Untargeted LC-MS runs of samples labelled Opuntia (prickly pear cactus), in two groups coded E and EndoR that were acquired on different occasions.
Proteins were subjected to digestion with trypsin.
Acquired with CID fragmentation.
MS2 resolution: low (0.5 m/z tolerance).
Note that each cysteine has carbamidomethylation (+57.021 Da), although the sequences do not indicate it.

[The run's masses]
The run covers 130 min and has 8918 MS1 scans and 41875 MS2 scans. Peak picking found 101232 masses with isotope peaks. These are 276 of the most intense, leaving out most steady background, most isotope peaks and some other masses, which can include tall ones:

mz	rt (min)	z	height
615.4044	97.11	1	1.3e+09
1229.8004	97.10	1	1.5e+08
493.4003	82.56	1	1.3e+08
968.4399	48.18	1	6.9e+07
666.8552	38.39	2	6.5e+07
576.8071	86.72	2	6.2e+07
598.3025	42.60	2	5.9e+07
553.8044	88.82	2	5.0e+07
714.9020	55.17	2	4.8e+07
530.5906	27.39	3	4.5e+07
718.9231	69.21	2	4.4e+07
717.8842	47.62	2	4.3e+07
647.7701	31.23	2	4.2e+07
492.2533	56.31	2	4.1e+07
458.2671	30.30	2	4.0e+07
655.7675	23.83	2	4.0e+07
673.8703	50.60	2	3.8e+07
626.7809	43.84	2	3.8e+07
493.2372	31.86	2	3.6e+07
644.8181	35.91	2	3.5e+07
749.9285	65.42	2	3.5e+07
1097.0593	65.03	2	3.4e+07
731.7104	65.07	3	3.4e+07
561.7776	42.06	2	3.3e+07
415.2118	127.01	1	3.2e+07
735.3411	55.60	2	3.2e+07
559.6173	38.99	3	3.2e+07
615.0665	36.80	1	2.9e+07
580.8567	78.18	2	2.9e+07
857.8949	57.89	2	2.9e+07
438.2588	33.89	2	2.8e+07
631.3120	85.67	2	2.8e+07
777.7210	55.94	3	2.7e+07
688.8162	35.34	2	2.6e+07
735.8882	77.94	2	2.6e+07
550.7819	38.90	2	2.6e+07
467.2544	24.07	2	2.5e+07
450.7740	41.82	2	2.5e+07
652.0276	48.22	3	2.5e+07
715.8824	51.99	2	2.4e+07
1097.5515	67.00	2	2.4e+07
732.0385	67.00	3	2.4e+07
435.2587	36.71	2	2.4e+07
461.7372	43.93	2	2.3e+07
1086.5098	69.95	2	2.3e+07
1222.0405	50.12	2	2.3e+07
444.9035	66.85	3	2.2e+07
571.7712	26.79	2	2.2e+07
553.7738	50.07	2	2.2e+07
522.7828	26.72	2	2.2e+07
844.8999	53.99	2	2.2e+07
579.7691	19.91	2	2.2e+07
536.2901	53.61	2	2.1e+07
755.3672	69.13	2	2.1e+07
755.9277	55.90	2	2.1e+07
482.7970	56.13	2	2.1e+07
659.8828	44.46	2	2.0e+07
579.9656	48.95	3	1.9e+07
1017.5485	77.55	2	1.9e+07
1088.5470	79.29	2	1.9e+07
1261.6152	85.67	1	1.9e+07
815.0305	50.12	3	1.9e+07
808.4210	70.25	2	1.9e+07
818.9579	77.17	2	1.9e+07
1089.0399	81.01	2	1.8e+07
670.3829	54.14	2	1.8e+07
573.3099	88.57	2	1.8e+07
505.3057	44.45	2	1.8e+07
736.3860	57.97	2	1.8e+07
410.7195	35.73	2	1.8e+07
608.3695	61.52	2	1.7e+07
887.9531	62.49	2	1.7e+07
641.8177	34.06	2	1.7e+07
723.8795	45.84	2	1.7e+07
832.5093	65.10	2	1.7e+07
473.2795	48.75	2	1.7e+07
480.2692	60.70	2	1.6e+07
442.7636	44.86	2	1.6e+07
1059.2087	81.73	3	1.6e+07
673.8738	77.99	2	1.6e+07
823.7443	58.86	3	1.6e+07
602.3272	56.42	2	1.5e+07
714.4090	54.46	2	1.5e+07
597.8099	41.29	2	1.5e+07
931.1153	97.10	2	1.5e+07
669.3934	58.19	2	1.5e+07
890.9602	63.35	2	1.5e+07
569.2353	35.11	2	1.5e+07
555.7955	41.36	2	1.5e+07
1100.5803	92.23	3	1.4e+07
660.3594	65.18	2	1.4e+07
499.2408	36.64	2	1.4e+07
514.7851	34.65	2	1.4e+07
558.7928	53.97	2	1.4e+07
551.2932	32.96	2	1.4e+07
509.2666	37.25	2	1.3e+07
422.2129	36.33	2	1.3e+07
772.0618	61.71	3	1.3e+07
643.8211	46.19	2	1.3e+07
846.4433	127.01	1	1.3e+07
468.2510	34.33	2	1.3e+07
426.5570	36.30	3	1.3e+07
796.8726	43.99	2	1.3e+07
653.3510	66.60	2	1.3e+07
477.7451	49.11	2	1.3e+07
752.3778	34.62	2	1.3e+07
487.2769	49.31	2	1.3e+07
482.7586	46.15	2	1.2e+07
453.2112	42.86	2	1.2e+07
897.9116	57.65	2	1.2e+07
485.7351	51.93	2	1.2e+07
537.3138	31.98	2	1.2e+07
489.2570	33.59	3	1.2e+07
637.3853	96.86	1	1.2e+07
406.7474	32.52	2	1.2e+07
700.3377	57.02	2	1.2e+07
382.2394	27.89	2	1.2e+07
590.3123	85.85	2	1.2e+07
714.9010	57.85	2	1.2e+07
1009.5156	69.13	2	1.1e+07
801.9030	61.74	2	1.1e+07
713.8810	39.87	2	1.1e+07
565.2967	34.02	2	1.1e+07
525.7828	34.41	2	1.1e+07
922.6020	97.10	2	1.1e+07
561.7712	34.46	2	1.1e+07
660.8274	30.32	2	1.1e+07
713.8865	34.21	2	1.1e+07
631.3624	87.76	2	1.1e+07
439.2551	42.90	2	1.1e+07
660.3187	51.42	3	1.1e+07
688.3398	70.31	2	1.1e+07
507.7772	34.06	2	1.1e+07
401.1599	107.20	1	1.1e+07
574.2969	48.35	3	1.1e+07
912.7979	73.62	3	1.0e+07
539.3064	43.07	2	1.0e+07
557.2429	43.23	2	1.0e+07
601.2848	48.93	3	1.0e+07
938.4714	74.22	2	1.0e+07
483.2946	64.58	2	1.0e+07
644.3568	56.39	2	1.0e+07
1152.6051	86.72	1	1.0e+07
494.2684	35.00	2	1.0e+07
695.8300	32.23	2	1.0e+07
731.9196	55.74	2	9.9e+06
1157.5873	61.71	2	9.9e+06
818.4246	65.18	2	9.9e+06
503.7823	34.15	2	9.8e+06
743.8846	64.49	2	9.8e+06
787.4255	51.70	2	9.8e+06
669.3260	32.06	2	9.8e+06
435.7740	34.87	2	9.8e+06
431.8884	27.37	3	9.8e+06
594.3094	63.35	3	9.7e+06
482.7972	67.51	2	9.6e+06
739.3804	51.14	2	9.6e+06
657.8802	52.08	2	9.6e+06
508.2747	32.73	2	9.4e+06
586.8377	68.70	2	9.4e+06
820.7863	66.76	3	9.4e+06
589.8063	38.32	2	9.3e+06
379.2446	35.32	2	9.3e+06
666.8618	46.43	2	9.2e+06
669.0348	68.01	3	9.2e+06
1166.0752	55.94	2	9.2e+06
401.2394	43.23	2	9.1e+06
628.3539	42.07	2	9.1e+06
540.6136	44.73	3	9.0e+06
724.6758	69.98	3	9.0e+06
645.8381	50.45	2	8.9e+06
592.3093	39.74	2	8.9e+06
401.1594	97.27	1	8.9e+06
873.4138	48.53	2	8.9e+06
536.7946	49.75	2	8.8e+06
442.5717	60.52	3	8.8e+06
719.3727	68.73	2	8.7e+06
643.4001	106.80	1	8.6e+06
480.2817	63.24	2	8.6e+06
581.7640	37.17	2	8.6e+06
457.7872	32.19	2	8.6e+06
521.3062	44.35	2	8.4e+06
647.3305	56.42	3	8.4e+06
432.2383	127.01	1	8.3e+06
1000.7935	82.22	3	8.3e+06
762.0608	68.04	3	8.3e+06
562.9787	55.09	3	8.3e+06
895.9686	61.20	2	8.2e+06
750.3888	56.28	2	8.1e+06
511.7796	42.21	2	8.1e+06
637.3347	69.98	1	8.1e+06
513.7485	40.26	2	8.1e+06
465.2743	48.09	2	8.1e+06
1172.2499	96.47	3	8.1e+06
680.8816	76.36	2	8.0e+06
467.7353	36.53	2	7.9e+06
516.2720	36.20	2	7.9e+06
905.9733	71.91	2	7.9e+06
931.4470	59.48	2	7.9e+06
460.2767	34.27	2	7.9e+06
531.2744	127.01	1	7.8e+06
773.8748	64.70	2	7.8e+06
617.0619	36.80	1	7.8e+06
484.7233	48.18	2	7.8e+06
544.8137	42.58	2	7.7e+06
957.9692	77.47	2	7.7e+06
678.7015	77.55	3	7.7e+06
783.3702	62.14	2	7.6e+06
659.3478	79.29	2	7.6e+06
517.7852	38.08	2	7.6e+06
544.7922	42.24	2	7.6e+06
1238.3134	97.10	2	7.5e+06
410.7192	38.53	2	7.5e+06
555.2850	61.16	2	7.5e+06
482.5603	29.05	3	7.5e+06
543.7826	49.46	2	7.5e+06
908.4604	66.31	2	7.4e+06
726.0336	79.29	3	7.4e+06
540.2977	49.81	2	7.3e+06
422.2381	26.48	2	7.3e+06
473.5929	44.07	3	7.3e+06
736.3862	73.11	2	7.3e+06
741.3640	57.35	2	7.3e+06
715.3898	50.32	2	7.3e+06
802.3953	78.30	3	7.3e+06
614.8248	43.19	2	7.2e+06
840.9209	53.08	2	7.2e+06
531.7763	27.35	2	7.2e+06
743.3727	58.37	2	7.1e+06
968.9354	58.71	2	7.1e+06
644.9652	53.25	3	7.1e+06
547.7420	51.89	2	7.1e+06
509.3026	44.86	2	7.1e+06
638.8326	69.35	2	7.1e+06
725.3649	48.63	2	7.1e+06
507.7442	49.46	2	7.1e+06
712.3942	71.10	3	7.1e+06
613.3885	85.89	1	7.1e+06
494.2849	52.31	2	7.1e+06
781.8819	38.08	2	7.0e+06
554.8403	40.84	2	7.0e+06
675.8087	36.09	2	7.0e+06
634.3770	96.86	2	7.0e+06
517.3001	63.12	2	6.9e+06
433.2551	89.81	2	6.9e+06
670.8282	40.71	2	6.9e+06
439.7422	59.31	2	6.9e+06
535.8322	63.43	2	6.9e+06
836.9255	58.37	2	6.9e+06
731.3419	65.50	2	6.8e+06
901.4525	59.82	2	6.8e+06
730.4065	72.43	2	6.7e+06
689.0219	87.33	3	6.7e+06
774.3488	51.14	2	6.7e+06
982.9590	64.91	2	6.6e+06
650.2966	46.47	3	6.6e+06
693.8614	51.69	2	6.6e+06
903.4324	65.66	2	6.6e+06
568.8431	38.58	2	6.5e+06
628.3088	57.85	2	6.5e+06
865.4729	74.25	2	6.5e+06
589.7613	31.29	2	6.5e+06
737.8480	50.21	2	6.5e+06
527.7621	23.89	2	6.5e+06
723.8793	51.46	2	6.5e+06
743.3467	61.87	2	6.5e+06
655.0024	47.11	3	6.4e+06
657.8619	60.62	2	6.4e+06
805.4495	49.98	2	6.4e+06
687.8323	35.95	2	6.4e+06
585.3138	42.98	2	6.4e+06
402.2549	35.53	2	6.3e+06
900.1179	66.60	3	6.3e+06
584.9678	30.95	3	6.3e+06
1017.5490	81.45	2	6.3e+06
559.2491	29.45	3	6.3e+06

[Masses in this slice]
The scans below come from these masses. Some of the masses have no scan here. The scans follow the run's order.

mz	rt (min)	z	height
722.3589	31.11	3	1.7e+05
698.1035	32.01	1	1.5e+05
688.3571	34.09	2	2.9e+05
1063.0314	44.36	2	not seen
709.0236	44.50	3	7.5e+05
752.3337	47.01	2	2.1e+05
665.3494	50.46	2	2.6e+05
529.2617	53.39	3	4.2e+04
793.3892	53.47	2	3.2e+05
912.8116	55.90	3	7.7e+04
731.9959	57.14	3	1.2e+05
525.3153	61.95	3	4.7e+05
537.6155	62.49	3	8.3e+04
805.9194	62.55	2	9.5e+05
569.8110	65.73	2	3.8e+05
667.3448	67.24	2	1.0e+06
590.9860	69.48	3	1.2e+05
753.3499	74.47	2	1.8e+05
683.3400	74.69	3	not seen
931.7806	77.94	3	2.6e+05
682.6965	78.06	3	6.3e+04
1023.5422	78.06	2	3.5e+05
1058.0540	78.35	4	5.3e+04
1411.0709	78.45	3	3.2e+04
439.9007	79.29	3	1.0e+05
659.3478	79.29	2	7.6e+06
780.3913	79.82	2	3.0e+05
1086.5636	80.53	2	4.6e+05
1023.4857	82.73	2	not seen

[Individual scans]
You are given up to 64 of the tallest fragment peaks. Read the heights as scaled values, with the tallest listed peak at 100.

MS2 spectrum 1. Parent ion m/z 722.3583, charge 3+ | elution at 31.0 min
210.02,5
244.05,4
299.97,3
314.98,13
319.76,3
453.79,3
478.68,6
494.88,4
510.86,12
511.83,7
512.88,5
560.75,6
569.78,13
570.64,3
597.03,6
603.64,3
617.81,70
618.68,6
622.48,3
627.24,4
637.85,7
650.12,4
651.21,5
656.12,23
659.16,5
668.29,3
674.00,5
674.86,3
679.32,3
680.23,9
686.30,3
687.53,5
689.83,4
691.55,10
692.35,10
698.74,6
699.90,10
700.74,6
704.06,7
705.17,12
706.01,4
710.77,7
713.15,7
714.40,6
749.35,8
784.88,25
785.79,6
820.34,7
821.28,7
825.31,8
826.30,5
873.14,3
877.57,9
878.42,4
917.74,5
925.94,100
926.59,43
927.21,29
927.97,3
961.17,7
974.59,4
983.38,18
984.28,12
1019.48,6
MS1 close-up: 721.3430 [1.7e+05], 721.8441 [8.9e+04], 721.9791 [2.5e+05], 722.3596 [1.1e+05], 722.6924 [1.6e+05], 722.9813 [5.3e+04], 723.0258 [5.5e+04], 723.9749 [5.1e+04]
Labelled peaks: 314.98 is b4 | 569.78 is y11 2+ | 617.81 is y18 3+ | 656.12 is y19 3+ | 668.29 is b8 | 749.35 is y14 2+ | 784.88 is y15 2+ | 877.57 is y17 2+ | 925.94 is y18 2+ | 983.38 is y19 2+
Suggested sequence: AGADPNAADEDGQKPIQVAAAR (prob. 0.99)

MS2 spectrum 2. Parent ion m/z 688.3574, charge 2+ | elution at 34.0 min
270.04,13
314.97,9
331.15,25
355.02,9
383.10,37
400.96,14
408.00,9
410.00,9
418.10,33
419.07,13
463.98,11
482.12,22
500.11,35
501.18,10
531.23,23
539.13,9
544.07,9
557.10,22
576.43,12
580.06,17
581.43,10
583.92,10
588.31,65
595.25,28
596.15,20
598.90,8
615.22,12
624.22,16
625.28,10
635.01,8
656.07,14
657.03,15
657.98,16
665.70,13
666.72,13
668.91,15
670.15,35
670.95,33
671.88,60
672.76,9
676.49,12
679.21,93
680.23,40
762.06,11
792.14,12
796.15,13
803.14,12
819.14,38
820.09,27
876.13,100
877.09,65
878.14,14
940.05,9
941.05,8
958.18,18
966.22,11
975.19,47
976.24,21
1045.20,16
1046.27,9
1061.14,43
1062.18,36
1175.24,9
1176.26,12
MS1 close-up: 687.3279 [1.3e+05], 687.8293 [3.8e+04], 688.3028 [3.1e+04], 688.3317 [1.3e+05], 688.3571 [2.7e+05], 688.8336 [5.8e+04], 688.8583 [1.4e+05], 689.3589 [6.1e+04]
Labelled peaks: 270.04 is b3-H2O | 331.15 is y3 | 383.10 is b4-H2O | 400.96 is b4 | 410.00 is y9 2+ | 418.10 is y4 | 419.07 is y4 isotope | 482.12 is b5-H2O | 500.11 is b5 | 501.18 is b5 isotope | 539.13 is b6-H2O | 557.10 is b6 | 588.31 is y13 2+ | 679.21 is parent-H2O 2+ | 762.06 is y8 | 819.14 is y9 | 876.13 is y10 | 877.09 is y10 isotope | 958.18 is b11 | 975.19 is y11 | 976.24 is y11 isotope | 1045.20 is b12 | 1046.27 is b12 isotope | 1175.24 is y13
Suggested sequence: SISIVGGADGTSPSK (prob. 0.99)

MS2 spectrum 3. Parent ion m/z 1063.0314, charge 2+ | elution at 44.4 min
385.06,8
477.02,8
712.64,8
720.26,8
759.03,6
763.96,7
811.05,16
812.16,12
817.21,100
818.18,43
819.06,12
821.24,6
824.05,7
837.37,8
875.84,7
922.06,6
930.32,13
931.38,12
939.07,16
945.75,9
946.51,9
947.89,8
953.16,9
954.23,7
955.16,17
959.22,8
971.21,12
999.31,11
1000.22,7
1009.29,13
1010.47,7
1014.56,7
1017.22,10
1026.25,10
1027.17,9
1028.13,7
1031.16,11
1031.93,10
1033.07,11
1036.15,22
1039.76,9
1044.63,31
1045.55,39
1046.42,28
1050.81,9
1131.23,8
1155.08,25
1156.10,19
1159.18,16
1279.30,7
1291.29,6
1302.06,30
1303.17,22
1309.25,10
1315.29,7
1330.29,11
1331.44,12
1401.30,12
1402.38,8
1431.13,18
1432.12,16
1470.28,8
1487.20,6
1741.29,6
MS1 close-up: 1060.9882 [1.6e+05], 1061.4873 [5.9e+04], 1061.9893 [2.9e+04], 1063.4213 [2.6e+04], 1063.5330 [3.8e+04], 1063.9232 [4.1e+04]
Labelled peaks: 385.06 is y3 | 720.26 is y6 | 817.21 is y7 | 818.18 is y7 isotope | 930.32 is y8 | 945.75 is y18 2+ | 1330.29 is y12
Suggested sequence: AYESATTAAEAELPPTHPIR (prob. 0.90)

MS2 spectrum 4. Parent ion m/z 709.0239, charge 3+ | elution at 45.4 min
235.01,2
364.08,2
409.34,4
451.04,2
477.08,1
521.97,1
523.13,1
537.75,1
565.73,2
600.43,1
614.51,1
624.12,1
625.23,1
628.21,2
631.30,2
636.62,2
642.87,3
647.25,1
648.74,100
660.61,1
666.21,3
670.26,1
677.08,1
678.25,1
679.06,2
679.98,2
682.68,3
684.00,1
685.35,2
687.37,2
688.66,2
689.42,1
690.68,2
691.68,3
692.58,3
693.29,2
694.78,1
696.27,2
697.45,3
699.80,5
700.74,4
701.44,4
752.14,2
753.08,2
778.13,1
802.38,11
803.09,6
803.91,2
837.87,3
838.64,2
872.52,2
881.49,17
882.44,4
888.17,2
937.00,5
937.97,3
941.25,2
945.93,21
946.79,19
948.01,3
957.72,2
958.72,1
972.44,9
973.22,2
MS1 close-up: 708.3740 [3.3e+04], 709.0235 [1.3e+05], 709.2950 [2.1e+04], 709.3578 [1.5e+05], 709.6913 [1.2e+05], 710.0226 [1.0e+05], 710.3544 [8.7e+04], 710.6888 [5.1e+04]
Labelled peaks: 409.34 is y7 2+ | 701.44 is y13 2+ | 802.38 is y15 2+ or b16 2+ | 837.87 is y16 2+ | 872.52 is y17-H2O 2+ | 881.49 is y17 2+ | 937.00 is y18-H2O 2+ | 945.93 is y18 2+
Suggested sequence: AYESATTAAEAELPPTHPIR (prob. 0.90)

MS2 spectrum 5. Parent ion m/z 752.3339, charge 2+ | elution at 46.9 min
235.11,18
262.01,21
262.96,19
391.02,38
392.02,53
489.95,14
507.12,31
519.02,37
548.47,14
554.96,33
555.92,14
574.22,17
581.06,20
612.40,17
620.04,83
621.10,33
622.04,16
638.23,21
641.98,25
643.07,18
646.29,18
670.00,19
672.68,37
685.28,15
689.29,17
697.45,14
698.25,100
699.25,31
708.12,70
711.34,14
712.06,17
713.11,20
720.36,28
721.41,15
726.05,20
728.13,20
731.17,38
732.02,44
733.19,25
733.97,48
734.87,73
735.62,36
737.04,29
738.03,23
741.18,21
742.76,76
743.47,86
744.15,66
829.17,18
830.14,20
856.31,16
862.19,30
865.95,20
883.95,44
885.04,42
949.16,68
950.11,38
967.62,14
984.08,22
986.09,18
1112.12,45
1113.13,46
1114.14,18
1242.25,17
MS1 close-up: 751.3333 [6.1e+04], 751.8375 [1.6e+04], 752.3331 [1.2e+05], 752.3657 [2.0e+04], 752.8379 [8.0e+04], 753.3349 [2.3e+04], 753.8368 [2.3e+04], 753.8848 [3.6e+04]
Labelled peaks: 262.01 is y2 | 391.02 is y3 | 392.02 is b3 | 519.02 is y4 | 554.96 is b4 | 555.92 is b4 isotope | 620.04 is y5 | 621.10 is y5 isotope | 641.98 is b5 | 737.04 is b6-H2O | 743.47 is parent-H2O 2+ | 862.19 is y7 | 883.95 is b7 | 949.16 is y8 | 950.11 is y8 isotope | 1112.12 is y9 | 1113.13 is b9 | 1114.14 is b9 isotope | 1242.25 is b10
Suggested sequence: DFEYSLETQESR (prob. 0.99)

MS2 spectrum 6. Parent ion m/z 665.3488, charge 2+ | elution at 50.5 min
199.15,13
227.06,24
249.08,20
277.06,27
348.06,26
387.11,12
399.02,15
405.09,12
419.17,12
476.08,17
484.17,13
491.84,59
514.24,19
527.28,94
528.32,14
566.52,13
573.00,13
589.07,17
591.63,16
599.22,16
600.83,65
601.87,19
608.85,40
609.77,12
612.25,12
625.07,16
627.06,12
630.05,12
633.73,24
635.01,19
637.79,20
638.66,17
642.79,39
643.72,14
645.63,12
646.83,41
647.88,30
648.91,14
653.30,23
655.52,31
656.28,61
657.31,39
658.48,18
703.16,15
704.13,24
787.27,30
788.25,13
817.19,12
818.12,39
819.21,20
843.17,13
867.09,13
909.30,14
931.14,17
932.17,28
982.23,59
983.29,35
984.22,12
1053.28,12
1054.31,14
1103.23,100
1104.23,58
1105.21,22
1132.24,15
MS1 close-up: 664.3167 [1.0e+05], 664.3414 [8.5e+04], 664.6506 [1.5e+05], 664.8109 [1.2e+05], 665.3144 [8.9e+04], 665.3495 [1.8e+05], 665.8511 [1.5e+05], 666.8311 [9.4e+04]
Labelled peaks: 199.15 is a2 | 227.06 is b2 | 399.02 is b4 | 405.09 is y3 | 476.08 is y4 | 484.17 is a5 | 589.07 is y5 | 608.85 is y11 2+ | 627.06 is b6 | 656.28 is parent-H2O 2+ | 703.16 is y6 | 818.12 is y7 | 819.21 is y7 isotope | 931.14 is y8 | 1054.31 is b10 | 1103.23 is y10 | 1104.23 is y10 isotope
Suggested sequence: ILGDIDNLAEEK (prob. 0.99)

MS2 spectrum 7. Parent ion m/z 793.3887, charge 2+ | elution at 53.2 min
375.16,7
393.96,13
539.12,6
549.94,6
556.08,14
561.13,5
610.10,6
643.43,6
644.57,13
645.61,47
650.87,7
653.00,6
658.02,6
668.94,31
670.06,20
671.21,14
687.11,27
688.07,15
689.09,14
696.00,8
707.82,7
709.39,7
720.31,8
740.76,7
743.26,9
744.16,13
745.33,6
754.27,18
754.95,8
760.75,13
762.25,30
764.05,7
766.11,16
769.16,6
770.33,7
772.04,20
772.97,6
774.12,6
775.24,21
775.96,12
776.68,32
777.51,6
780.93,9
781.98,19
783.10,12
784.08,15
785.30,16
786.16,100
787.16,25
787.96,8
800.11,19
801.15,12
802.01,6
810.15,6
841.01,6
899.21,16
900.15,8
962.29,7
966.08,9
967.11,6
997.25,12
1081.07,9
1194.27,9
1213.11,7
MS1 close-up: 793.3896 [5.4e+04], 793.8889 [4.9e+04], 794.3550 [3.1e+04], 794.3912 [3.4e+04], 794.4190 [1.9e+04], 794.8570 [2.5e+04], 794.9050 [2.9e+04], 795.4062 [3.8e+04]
Labelled peaks: 556.08 is b5-H2O | 687.11 is b6 | 688.07 is b6 isotope | 689.09 is y5 | 769.16 is y6-NH3 | 784.08 is parent-H2O 2+ | 786.16 is y6 | 787.16 is y6 isotope | 800.11 is b7 | 801.15 is b7 isotope | 899.21 is y7 | 900.15 is y7 isotope
Suggested sequence: SELEDLIPEQQER (prob. 0.90)

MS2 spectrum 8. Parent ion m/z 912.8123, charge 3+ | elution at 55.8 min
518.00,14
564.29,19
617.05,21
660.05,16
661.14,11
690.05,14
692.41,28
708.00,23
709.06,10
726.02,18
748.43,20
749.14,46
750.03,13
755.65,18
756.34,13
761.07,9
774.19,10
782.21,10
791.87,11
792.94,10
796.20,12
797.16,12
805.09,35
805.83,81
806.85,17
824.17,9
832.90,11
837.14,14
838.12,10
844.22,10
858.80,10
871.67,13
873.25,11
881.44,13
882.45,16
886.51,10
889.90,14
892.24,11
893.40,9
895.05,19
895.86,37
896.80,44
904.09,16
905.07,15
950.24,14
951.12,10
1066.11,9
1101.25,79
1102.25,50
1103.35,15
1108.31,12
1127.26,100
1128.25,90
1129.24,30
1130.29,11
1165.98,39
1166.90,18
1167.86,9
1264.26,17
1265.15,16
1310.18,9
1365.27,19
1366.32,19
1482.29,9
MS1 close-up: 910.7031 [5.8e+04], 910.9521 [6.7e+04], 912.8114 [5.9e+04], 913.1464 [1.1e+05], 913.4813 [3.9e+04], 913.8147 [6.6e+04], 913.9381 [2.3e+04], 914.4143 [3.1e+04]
Labelled peaks: no assignments
Suggested sequence: unidentified

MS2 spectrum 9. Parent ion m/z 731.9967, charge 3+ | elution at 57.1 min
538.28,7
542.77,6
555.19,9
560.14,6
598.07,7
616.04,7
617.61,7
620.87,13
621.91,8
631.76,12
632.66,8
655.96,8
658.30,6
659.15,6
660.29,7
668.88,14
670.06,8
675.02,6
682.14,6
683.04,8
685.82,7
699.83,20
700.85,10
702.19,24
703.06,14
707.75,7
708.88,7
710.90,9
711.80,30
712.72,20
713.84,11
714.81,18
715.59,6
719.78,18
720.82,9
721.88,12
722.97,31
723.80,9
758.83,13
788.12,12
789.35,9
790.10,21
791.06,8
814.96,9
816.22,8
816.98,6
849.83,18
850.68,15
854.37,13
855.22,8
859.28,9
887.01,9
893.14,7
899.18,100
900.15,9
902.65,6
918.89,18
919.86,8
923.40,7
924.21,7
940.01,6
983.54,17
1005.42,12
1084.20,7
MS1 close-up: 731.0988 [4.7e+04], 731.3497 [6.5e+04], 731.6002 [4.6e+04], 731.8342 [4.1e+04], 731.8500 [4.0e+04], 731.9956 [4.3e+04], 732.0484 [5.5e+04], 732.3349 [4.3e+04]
Labelled peaks: 538.28 is y10 2+ | 668.88 is y12 2+ | 685.82 is b12 2+ | 790.10 is y14 2+ | 854.37 is y15 2+ | 918.89 is y16 2+ | 983.54 is y17 2+
Suggested sequence: DLEEEIENM[+15.9949]GGHLNAYTSR (prob. 0.90)

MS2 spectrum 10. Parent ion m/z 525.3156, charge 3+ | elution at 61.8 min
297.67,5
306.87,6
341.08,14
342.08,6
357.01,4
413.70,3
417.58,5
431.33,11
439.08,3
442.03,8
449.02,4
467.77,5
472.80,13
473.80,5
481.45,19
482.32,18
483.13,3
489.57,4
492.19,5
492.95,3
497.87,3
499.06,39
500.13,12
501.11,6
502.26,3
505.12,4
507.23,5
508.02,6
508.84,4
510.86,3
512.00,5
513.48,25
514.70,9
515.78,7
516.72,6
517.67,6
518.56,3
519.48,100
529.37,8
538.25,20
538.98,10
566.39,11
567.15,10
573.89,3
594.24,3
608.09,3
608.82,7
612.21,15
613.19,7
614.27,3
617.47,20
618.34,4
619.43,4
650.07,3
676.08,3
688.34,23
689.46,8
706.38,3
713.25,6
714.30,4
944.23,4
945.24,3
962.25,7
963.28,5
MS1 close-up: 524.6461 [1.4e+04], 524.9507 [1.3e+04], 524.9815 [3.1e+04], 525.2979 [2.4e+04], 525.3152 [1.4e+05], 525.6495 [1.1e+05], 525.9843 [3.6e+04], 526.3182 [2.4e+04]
Labelled peaks: no assignments
Suggested sequence: unidentified

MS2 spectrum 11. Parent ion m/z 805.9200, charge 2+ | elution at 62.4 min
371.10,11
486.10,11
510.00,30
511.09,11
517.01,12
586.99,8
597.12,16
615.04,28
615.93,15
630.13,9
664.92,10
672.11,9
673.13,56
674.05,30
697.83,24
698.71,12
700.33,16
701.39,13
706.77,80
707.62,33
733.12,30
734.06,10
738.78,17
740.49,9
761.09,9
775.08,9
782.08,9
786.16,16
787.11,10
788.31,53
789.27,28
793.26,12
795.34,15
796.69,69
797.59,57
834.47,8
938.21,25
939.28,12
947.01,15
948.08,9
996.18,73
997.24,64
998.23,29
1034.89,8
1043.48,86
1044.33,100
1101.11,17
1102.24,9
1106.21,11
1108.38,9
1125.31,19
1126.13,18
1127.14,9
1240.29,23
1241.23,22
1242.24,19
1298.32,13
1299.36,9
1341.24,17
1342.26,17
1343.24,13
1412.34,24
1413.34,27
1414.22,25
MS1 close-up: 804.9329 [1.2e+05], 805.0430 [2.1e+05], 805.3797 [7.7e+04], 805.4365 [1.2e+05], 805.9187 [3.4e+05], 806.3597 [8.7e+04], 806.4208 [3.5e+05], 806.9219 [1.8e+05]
Labelled peaks: 371.10 is b4 | 486.10 is b5 | 510.00 is y4 | 511.09 is y4 isotope | 586.99 is a6 | 597.12 is b6-H2O | 615.04 is b6 | 615.93 is b6 isotope | 673.13 is y5 | 674.05 is y5 isotope | 706.77 is y12 2+ | 786.16 is y6 | 787.11 is y6 isotope | 796.69 is parent-H2O 2+ | 938.21 is b9 | 939.28 is b9 isotope | 996.18 is y8 | 1108.38 is y9-NH3 | 1125.31 is y9 | 1240.29 is y10 | 1241.23 is y10 isotope | 1341.24 is y11 | 1342.26 is y11 isotope | 1412.34 is y12
Suggested sequence: VVATDEPLIYDTFK (prob. 0.99)

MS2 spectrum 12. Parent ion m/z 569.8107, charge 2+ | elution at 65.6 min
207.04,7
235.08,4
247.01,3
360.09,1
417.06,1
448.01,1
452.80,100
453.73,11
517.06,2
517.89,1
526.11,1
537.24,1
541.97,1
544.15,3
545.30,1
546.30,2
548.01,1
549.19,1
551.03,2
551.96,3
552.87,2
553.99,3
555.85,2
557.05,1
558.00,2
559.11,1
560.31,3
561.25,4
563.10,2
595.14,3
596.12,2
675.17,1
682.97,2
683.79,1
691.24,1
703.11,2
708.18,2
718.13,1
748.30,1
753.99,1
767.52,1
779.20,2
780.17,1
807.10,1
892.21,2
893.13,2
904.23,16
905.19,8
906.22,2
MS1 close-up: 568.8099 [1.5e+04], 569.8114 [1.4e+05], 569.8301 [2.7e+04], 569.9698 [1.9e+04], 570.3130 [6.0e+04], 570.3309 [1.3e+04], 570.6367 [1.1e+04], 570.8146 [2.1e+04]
Labelled peaks: 207.04 is a2 | 235.08 is b2 | 452.80 is y8 2+ | 544.15 is b5 | 545.30 is b5 isotope | 595.14 is y5 | 904.23 is y8
Suggested sequence: SFPVLFDVSK (prob. 0.99)

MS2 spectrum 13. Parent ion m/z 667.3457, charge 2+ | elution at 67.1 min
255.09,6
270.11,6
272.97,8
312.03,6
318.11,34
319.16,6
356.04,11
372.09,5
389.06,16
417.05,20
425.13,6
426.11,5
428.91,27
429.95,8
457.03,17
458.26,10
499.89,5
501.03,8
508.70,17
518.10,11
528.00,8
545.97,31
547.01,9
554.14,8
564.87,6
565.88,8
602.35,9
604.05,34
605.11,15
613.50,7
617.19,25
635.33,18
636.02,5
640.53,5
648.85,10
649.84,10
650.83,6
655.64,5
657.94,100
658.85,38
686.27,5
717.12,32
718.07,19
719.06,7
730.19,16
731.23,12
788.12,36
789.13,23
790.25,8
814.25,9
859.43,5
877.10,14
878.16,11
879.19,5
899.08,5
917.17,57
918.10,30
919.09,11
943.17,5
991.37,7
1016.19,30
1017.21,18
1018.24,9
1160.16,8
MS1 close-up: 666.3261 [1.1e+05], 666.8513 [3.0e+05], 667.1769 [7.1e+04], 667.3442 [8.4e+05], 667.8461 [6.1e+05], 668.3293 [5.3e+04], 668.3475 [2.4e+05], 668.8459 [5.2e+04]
Labelled peaks: 255.09 is y2 | 318.11 is b3 | 356.04 is y3 | 389.06 is a4 | 417.05 is b4 | 457.03 is y4 | 508.70 is y9 2+ | 518.10 is a5 | 528.00 is b5-H2O | 545.97 is b5 | 547.01 is b5 isotope | 604.05 is y5 | 605.11 is y5 isotope | 617.19 is b6 | 657.94 is parent-H2O 2+ | 717.12 is y6 | 718.07 is y6 isotope | 730.19 is b7 | 788.12 is y7 | 789.13 is y7 isotope | 877.10 is b8 | 899.08 is y8-H2O | 917.17 is y8 | 918.10 is y8 isotope | 1016.19 is y9 | 1017.21 is y9 isotope
Suggested sequence: FGIVEALM[+15.9949]TTVH (prob. 0.99)

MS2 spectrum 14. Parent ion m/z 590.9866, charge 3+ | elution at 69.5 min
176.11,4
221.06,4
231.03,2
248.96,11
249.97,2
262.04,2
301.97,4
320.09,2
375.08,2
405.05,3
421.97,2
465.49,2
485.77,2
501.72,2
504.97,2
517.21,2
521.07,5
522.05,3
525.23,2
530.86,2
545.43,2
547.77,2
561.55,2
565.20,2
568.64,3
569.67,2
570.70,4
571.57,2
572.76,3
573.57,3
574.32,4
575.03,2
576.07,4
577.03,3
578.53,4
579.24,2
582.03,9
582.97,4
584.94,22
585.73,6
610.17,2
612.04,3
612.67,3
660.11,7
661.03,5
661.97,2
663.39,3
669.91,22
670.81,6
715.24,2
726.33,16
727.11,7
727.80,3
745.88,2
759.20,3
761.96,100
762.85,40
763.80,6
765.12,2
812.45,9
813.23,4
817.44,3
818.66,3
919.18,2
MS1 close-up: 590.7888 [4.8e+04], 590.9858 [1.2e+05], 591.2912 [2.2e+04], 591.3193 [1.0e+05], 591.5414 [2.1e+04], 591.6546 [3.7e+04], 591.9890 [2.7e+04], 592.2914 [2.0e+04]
Labelled peaks: 221.06 is a2 | 248.96 is b2 | 320.09 is b3 | 584.94 is parent-H2O 3+ | 669.91 is y12 2+ | 726.33 is y13 2+ | 761.96 is y14 2+ | 812.45 is y15 2+
Suggested sequence: FTAIDSLFHEGVPLPK (prob. 0.99)

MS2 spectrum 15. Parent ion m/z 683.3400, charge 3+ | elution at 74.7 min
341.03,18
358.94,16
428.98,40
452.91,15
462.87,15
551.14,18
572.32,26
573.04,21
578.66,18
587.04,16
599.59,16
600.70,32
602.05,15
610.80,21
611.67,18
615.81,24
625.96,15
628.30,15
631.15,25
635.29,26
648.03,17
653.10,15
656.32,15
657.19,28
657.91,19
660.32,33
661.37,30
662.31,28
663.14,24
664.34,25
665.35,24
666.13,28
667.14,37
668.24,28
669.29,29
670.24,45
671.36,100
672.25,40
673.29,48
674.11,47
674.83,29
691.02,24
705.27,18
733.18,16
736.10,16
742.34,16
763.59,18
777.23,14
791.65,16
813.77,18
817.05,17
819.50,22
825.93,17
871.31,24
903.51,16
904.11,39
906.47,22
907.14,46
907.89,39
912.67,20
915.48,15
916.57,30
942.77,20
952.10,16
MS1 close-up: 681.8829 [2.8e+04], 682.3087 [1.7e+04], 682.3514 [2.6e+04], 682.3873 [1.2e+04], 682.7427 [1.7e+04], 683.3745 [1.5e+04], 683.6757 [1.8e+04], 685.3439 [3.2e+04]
Labelled peaks: 573.04 is b10 2+ | 631.15 is y11 2+ | 673.29 is b6-H2O | 736.10 is y13 2+ | 907.89 is y16 2+
Suggested sequence: SFDIDLPEQVSEDELIAK (prob. 0.90)

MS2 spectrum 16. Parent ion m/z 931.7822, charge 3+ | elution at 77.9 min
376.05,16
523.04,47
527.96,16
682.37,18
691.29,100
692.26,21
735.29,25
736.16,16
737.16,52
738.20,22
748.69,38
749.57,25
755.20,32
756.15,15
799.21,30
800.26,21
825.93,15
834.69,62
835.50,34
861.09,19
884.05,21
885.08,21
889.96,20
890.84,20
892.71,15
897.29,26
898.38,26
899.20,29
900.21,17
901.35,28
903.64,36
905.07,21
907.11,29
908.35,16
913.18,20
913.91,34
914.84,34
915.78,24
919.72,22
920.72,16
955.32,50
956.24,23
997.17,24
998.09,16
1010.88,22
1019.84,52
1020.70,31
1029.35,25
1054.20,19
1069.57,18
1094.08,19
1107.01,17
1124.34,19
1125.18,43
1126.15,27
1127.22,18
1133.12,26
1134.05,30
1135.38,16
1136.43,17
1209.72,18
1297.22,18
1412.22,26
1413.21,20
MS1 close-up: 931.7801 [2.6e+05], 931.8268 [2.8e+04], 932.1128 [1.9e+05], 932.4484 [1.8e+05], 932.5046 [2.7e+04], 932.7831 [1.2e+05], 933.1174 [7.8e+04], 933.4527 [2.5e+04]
Labelled peaks: 376.05 is y3 | 523.04 is y4 | 527.96 is b5 | 691.29 is y12 2+ | 737.16 is y6 | 738.20 is y6 isotope | 748.69 is y13 2+ | 755.20 is b7 or b14 2+ | 799.21 is y14 2+ | 834.69 is y15 2+ | 884.05 is b8 | 899.20 is y16 2+ | 907.11 is y8 | 955.32 is y17 2+ | 997.17 is b9 | 998.09 is b9 isotope | 1010.88 is y18-H2O 2+ | 1019.84 is y18 2+ | 1054.20 is y9 | 1069.57 is y19 2+ | 1125.18 is b10 | 1126.15 is b10 isotope | 1297.22 is b12
Suggested sequence: ELDGIQVELQATDPTEM[+15.9949]GLDVFNSR (prob. 0.99)

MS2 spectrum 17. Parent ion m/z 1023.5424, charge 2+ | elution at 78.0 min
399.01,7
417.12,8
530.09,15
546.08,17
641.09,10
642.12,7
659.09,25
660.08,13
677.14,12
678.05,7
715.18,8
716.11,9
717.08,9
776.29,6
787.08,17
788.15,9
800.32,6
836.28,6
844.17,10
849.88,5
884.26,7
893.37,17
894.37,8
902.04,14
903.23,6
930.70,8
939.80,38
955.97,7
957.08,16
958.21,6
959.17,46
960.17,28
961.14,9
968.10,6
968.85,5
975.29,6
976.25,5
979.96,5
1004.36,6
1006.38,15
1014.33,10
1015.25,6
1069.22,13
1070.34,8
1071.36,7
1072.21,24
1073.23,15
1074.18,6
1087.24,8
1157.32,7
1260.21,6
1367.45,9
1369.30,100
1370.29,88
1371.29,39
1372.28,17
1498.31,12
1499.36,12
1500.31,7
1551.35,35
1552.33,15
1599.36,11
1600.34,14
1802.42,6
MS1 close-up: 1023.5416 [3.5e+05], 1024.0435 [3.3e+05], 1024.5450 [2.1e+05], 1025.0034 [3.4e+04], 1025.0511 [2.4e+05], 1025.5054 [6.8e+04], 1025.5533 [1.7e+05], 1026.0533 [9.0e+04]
Labelled peaks: 399.01 is y3-H2O | 417.12 is y3 | 530.09 is y4 | 641.09 is y5-H2O | 659.09 is y5 | 660.08 is y5 isotope | 677.14 is b6 | 678.05 is b6 isotope | 716.11 is y6 | 787.08 is y7 | 788.15 is y7 isotope | 800.32 is y15 2+ | 849.88 is y16 2+ | 893.37 is y17 2+ | 902.04 is y8 | 903.23 is y8 isotope | 959.17 is y9 | 960.17 is y9 isotope | 1014.33 is parent-H2O 2+ | 1069.22 is b10-H2O | 1070.34 is b10-H2O isotope | 1072.21 is y10 | 1073.23 is y10 isotope | 1087.24 is b10 | 1369.30 is y13 | 1370.29 is y13 isotope | 1498.31 is y14 or b15-H2O | 1599.36 is y15
Suggested sequence: FLSVTEPSLLGDAGELEIR (prob. 0.99)

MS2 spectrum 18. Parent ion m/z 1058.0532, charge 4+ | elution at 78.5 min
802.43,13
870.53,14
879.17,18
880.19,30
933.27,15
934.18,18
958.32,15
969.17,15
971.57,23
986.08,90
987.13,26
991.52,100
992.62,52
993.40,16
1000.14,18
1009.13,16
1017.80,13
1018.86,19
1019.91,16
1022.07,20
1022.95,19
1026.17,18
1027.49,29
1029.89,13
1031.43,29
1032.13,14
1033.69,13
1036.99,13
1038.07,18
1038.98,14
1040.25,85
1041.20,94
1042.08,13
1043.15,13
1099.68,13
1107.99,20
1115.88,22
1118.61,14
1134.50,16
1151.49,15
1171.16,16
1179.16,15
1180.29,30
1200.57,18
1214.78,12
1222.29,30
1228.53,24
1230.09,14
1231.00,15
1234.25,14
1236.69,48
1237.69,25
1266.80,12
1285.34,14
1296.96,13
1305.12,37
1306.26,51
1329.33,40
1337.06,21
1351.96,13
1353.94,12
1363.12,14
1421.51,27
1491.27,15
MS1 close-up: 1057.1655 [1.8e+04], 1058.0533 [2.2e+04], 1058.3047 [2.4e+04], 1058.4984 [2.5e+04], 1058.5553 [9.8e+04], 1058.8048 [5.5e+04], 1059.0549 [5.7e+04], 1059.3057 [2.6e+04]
Labelled peaks: 802.43 is b8-H2O | 1000.14 is y19 2+ | 1009.13 is b18 2+ | 1180.29 is b21 2+ | 1214.78 is y23 2+ | 1236.69 is b22 2+ | 1285.34 is b23 2+
Suggested sequence: LAVSNATYIKPWCPTVQSTIQLPTGISQISDQTVDVAAR (prob. 0.60); alternatively something else (prob. 0.40)

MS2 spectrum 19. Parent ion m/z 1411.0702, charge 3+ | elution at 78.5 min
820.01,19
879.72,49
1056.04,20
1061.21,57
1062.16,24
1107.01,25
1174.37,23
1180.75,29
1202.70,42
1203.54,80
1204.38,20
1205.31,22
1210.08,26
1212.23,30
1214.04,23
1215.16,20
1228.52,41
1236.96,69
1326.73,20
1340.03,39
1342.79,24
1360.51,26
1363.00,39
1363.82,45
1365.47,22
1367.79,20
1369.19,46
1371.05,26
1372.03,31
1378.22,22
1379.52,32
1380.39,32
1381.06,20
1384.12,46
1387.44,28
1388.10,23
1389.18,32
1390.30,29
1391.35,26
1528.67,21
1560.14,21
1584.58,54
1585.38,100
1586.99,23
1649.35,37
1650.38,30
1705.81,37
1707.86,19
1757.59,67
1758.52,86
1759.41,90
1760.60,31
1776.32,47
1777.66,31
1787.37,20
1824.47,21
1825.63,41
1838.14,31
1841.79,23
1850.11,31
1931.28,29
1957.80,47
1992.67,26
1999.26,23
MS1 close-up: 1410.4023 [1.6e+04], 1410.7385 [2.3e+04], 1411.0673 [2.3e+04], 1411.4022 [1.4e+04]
Labelled peaks: 820.01 is b8 | 1061.21 is y10 | 1062.16 is y10 isotope | 1107.01 is y21 2+ | 1174.37 is y11 | 1180.75 is b21 2+ | 1236.96 is b22 2+ | 1363.82 is y26 2+ | 1528.67 is b28 2+ | 1585.38 is b29 2+ or y29 2+ | 1649.35 is y30 2+ | 1705.81 is y31 2+ | 1757.59 is y17 | 1758.52 is y17 isotope | 1787.37 is y32 2+ | 1838.14 is y33 2+ | 1841.79 is b34-NH3 2+ or b34-H2O 2+ | 1850.11 is b34 2+ | 1957.80 is b36 2+ | 1992.67 is b37 2+
Suggested sequence: LAVSNATYIKPWCPTVQ[+0.9840]STIQLPTGISQISDQTVDVAAR via the M+1 peak (prob. 0.55); alternatively LAVSNATYIKPWCPTVQSTIQ[+0.9840]LPTGISQISDQTVDVAAR via the M+1 peak (prob. 0.10); alternatively LAVSNATYIKPWCPTVQSTIQLPTGISQ[+0.9840]ISDQTVDVAAR via the M+1 peak (prob. 0.10); alternatively LAVSN[+0.9840]ATYIKPWCPTVQSTIQLPTGISQISDQTVDVAAR via the M+1 peak (prob. 0.05); alternatively something else (prob. 0.20)

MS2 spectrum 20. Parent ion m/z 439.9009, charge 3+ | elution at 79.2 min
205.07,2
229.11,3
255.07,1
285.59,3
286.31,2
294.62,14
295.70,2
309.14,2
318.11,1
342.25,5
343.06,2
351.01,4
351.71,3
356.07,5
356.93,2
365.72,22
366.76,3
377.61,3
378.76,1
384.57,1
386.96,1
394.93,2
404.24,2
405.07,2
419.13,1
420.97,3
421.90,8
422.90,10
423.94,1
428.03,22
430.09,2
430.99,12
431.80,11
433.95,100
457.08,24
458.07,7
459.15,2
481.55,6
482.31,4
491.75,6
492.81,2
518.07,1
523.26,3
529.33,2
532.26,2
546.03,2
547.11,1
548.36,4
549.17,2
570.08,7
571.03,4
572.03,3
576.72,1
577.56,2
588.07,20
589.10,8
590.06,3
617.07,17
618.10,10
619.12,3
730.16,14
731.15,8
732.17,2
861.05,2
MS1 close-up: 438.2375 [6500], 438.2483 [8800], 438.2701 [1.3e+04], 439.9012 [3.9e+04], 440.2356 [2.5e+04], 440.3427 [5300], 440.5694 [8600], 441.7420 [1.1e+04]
Compared with scan 13, this peptide measures about 16.00 Da lighter. The peaks in common include scan 13's b5, b6, b7, y3 and y4. Shifted by that mass: that scan's y5 to 588.07.
Labelled peaks: 229.11 is y4 2+ | 294.62 is y5 2+ | 309.14 is b6 2+ | 351.01 is y6 2+ | 356.07 is y3 | 356.93 is y3 isotope | 365.72 is b7 2+ | 430.99 is b8 2+ | 433.95 is parent-H2O 3+ | 457.08 is y4 | 458.07 is y4 isotope | 481.55 is b9 2+ | 532.26 is b10 2+ | 546.03 is b5 | 570.08 is y5-H2O | 588.07 is y5 | 589.10 is y5 isotope | 617.07 is b6 | 730.16 is b7 | 731.15 is b7 isotope
Suggested sequence: FGIVEALMTTVH (prob. 0.99)

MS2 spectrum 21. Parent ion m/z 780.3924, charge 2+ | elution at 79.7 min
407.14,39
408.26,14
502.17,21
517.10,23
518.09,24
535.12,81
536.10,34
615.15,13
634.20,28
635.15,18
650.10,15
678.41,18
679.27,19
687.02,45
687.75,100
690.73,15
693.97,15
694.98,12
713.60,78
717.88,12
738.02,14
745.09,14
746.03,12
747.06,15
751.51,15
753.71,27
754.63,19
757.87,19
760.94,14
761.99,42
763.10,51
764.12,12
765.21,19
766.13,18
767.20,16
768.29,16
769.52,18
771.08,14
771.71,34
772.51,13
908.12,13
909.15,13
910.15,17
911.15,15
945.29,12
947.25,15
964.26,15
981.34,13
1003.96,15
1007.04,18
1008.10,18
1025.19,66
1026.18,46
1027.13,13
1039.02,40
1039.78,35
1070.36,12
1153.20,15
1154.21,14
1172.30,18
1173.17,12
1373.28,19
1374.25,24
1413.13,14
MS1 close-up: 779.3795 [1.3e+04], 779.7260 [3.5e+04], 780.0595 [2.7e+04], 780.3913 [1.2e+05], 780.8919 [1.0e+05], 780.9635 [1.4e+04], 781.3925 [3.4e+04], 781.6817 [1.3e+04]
Labelled peaks: 407.14 is y3 | 408.26 is y3 isotope | 517.10 is b5-H2O or y4-H2O | 518.09 is b5-NH3 or y4-NH3 | 535.12 is y4 or b5 | 634.20 is y5 | 650.10 is b6 | 687.75 is y11 2+ | 771.08 is parent-H2O 2+ | 908.12 is b8-H2O | 910.15 is y7 | 1025.19 is y8 or b9 | 1153.20 is b10 | 1154.21 is b10 isotope | 1172.30 is y9 | 1173.17 is y9 isotope | 1373.28 is y11
Suggested sequence: SVSNFDEFVQFLK (prob. 0.95)

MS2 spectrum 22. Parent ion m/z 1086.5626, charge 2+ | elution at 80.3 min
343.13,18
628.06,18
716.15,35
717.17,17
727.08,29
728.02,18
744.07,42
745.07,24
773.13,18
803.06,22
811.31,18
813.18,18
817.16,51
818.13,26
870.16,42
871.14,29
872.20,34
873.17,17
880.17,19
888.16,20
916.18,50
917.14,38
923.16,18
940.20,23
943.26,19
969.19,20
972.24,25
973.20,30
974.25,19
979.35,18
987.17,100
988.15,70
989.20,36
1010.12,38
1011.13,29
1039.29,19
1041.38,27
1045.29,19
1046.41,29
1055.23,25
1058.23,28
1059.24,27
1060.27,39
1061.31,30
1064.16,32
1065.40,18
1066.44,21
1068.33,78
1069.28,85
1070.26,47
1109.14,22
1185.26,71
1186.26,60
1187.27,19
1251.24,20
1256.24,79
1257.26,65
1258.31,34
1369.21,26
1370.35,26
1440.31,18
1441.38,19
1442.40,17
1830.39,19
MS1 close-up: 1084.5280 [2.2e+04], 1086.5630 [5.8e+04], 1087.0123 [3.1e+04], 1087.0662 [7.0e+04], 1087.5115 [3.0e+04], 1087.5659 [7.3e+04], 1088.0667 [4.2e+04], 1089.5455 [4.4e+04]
Labelled peaks: 343.13 is y3 | 803.06 is b7 | 817.16 is y8 | 818.13 is y8 isotope | 888.16 is a8 | 916.18 is b8 | 969.19 is b9-H2O | 972.24 is y10-NH3 | 979.35 is y19 2+ | 987.17 is b9 | 988.15 is b9 isotope | 989.20 is y10 | 1068.33 is b10-H2O | 1069.28 is y11-NH3 or b10-NH3 | 1185.26 is y12 | 1186.26 is y12 isotope | 1256.24 is y13 | 1257.26 is y13 isotope
Suggested sequence: VDCPLFAIAVPGDFNGGVPVK (prob. 0.90)

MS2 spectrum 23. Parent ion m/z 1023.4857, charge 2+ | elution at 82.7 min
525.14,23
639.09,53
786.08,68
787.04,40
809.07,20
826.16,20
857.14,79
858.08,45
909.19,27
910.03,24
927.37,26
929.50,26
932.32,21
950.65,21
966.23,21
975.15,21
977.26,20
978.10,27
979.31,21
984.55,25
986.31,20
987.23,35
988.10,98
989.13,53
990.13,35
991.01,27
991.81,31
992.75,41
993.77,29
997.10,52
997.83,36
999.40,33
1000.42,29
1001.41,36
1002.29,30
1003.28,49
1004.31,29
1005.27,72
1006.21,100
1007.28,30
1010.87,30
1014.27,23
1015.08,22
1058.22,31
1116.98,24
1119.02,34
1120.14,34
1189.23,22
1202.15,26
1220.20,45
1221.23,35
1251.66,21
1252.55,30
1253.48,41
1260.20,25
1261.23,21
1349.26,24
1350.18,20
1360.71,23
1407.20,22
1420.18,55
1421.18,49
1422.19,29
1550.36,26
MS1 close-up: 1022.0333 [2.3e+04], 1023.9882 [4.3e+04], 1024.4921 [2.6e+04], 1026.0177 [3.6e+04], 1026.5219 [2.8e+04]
Labelled peaks: 525.14 is y4 | 639.09 is y5 | 786.08 is y6 | 787.04 is y6 isotope | 809.07 is b8-NH3 | 826.16 is b8 | 857.14 is y7 | 858.08 is y7 isotope | 909.19 is b9-H2O | 927.37 is b9 | 988.10 is y8 | 989.13 is y8 isotope | 1014.27 is parent-H2O 2+ | 1058.22 is b10 | 1119.02 is y9 | 1189.23 is b11 | 1202.15 is y10-H2O | 1220.20 is y10 | 1221.23 is y10 isotope | 1260.20 is b12 | 1261.23 is b12 isotope | 1349.26 is y11 | 1350.18 is y11 isotope | 1407.20 is b13 | 1420.18 is y12 | 1421.18 is y12 isotope
Suggested sequence: VGINEIAETMMAFNTNYK (prob. 0.99)

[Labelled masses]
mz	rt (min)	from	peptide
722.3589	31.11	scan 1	AGADPNAADEDGQKPIQVAAAR
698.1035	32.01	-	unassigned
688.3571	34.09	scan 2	SISIVGGADGTSPSK
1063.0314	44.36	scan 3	AYESATTAAEAELPPTHPIR
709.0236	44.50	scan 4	AYESATTAAEAELPPTHPIR
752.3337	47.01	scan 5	DFEYSLETQESR
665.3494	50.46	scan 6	ILGDIDNLAEEK
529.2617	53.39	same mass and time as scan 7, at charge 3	SELEDLIPEQQER
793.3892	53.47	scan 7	SELEDLIPEQQER
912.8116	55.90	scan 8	unassigned
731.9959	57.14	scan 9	DLEEEIENM[+15.9949]GGHLNAYTSR
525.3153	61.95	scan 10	unassigned
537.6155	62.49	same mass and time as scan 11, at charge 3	VVATDEPLIYDTFK
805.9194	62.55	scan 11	VVATDEPLIYDTFK
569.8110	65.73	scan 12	SFPVLFDVSK
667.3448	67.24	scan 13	FGIVEALM[+15.9949]TTVH
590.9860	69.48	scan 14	FTAIDSLFHEGVPLPK
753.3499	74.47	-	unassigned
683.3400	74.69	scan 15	SFDIDLPEQVSEDELIAK
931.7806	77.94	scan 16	ELDGIQVELQATDPTEM[+15.9949]GLDVFNSR
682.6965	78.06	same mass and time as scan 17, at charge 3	FLSVTEPSLLGDAGELEIR
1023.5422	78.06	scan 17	FLSVTEPSLLGDAGELEIR
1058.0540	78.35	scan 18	LAVSNATYIKPWCPTVQSTIQLPTGISQISDQTVDVAAR (uncertain)
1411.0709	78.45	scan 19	LAVSNATYIKPWCPTVQ[+0.9840]STIQLPTGISQISDQTVDVAAR via the M+1 peak (uncertain)
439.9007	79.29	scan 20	FGIVEALMTTVH
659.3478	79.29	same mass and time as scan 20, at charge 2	FGIVEALMTTVH
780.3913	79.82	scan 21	SVSNFDEFVQFLK
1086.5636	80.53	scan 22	VDCPLFAIAVPGDFNGGVPVK
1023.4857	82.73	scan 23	VGINEIAETMMAFNTNYK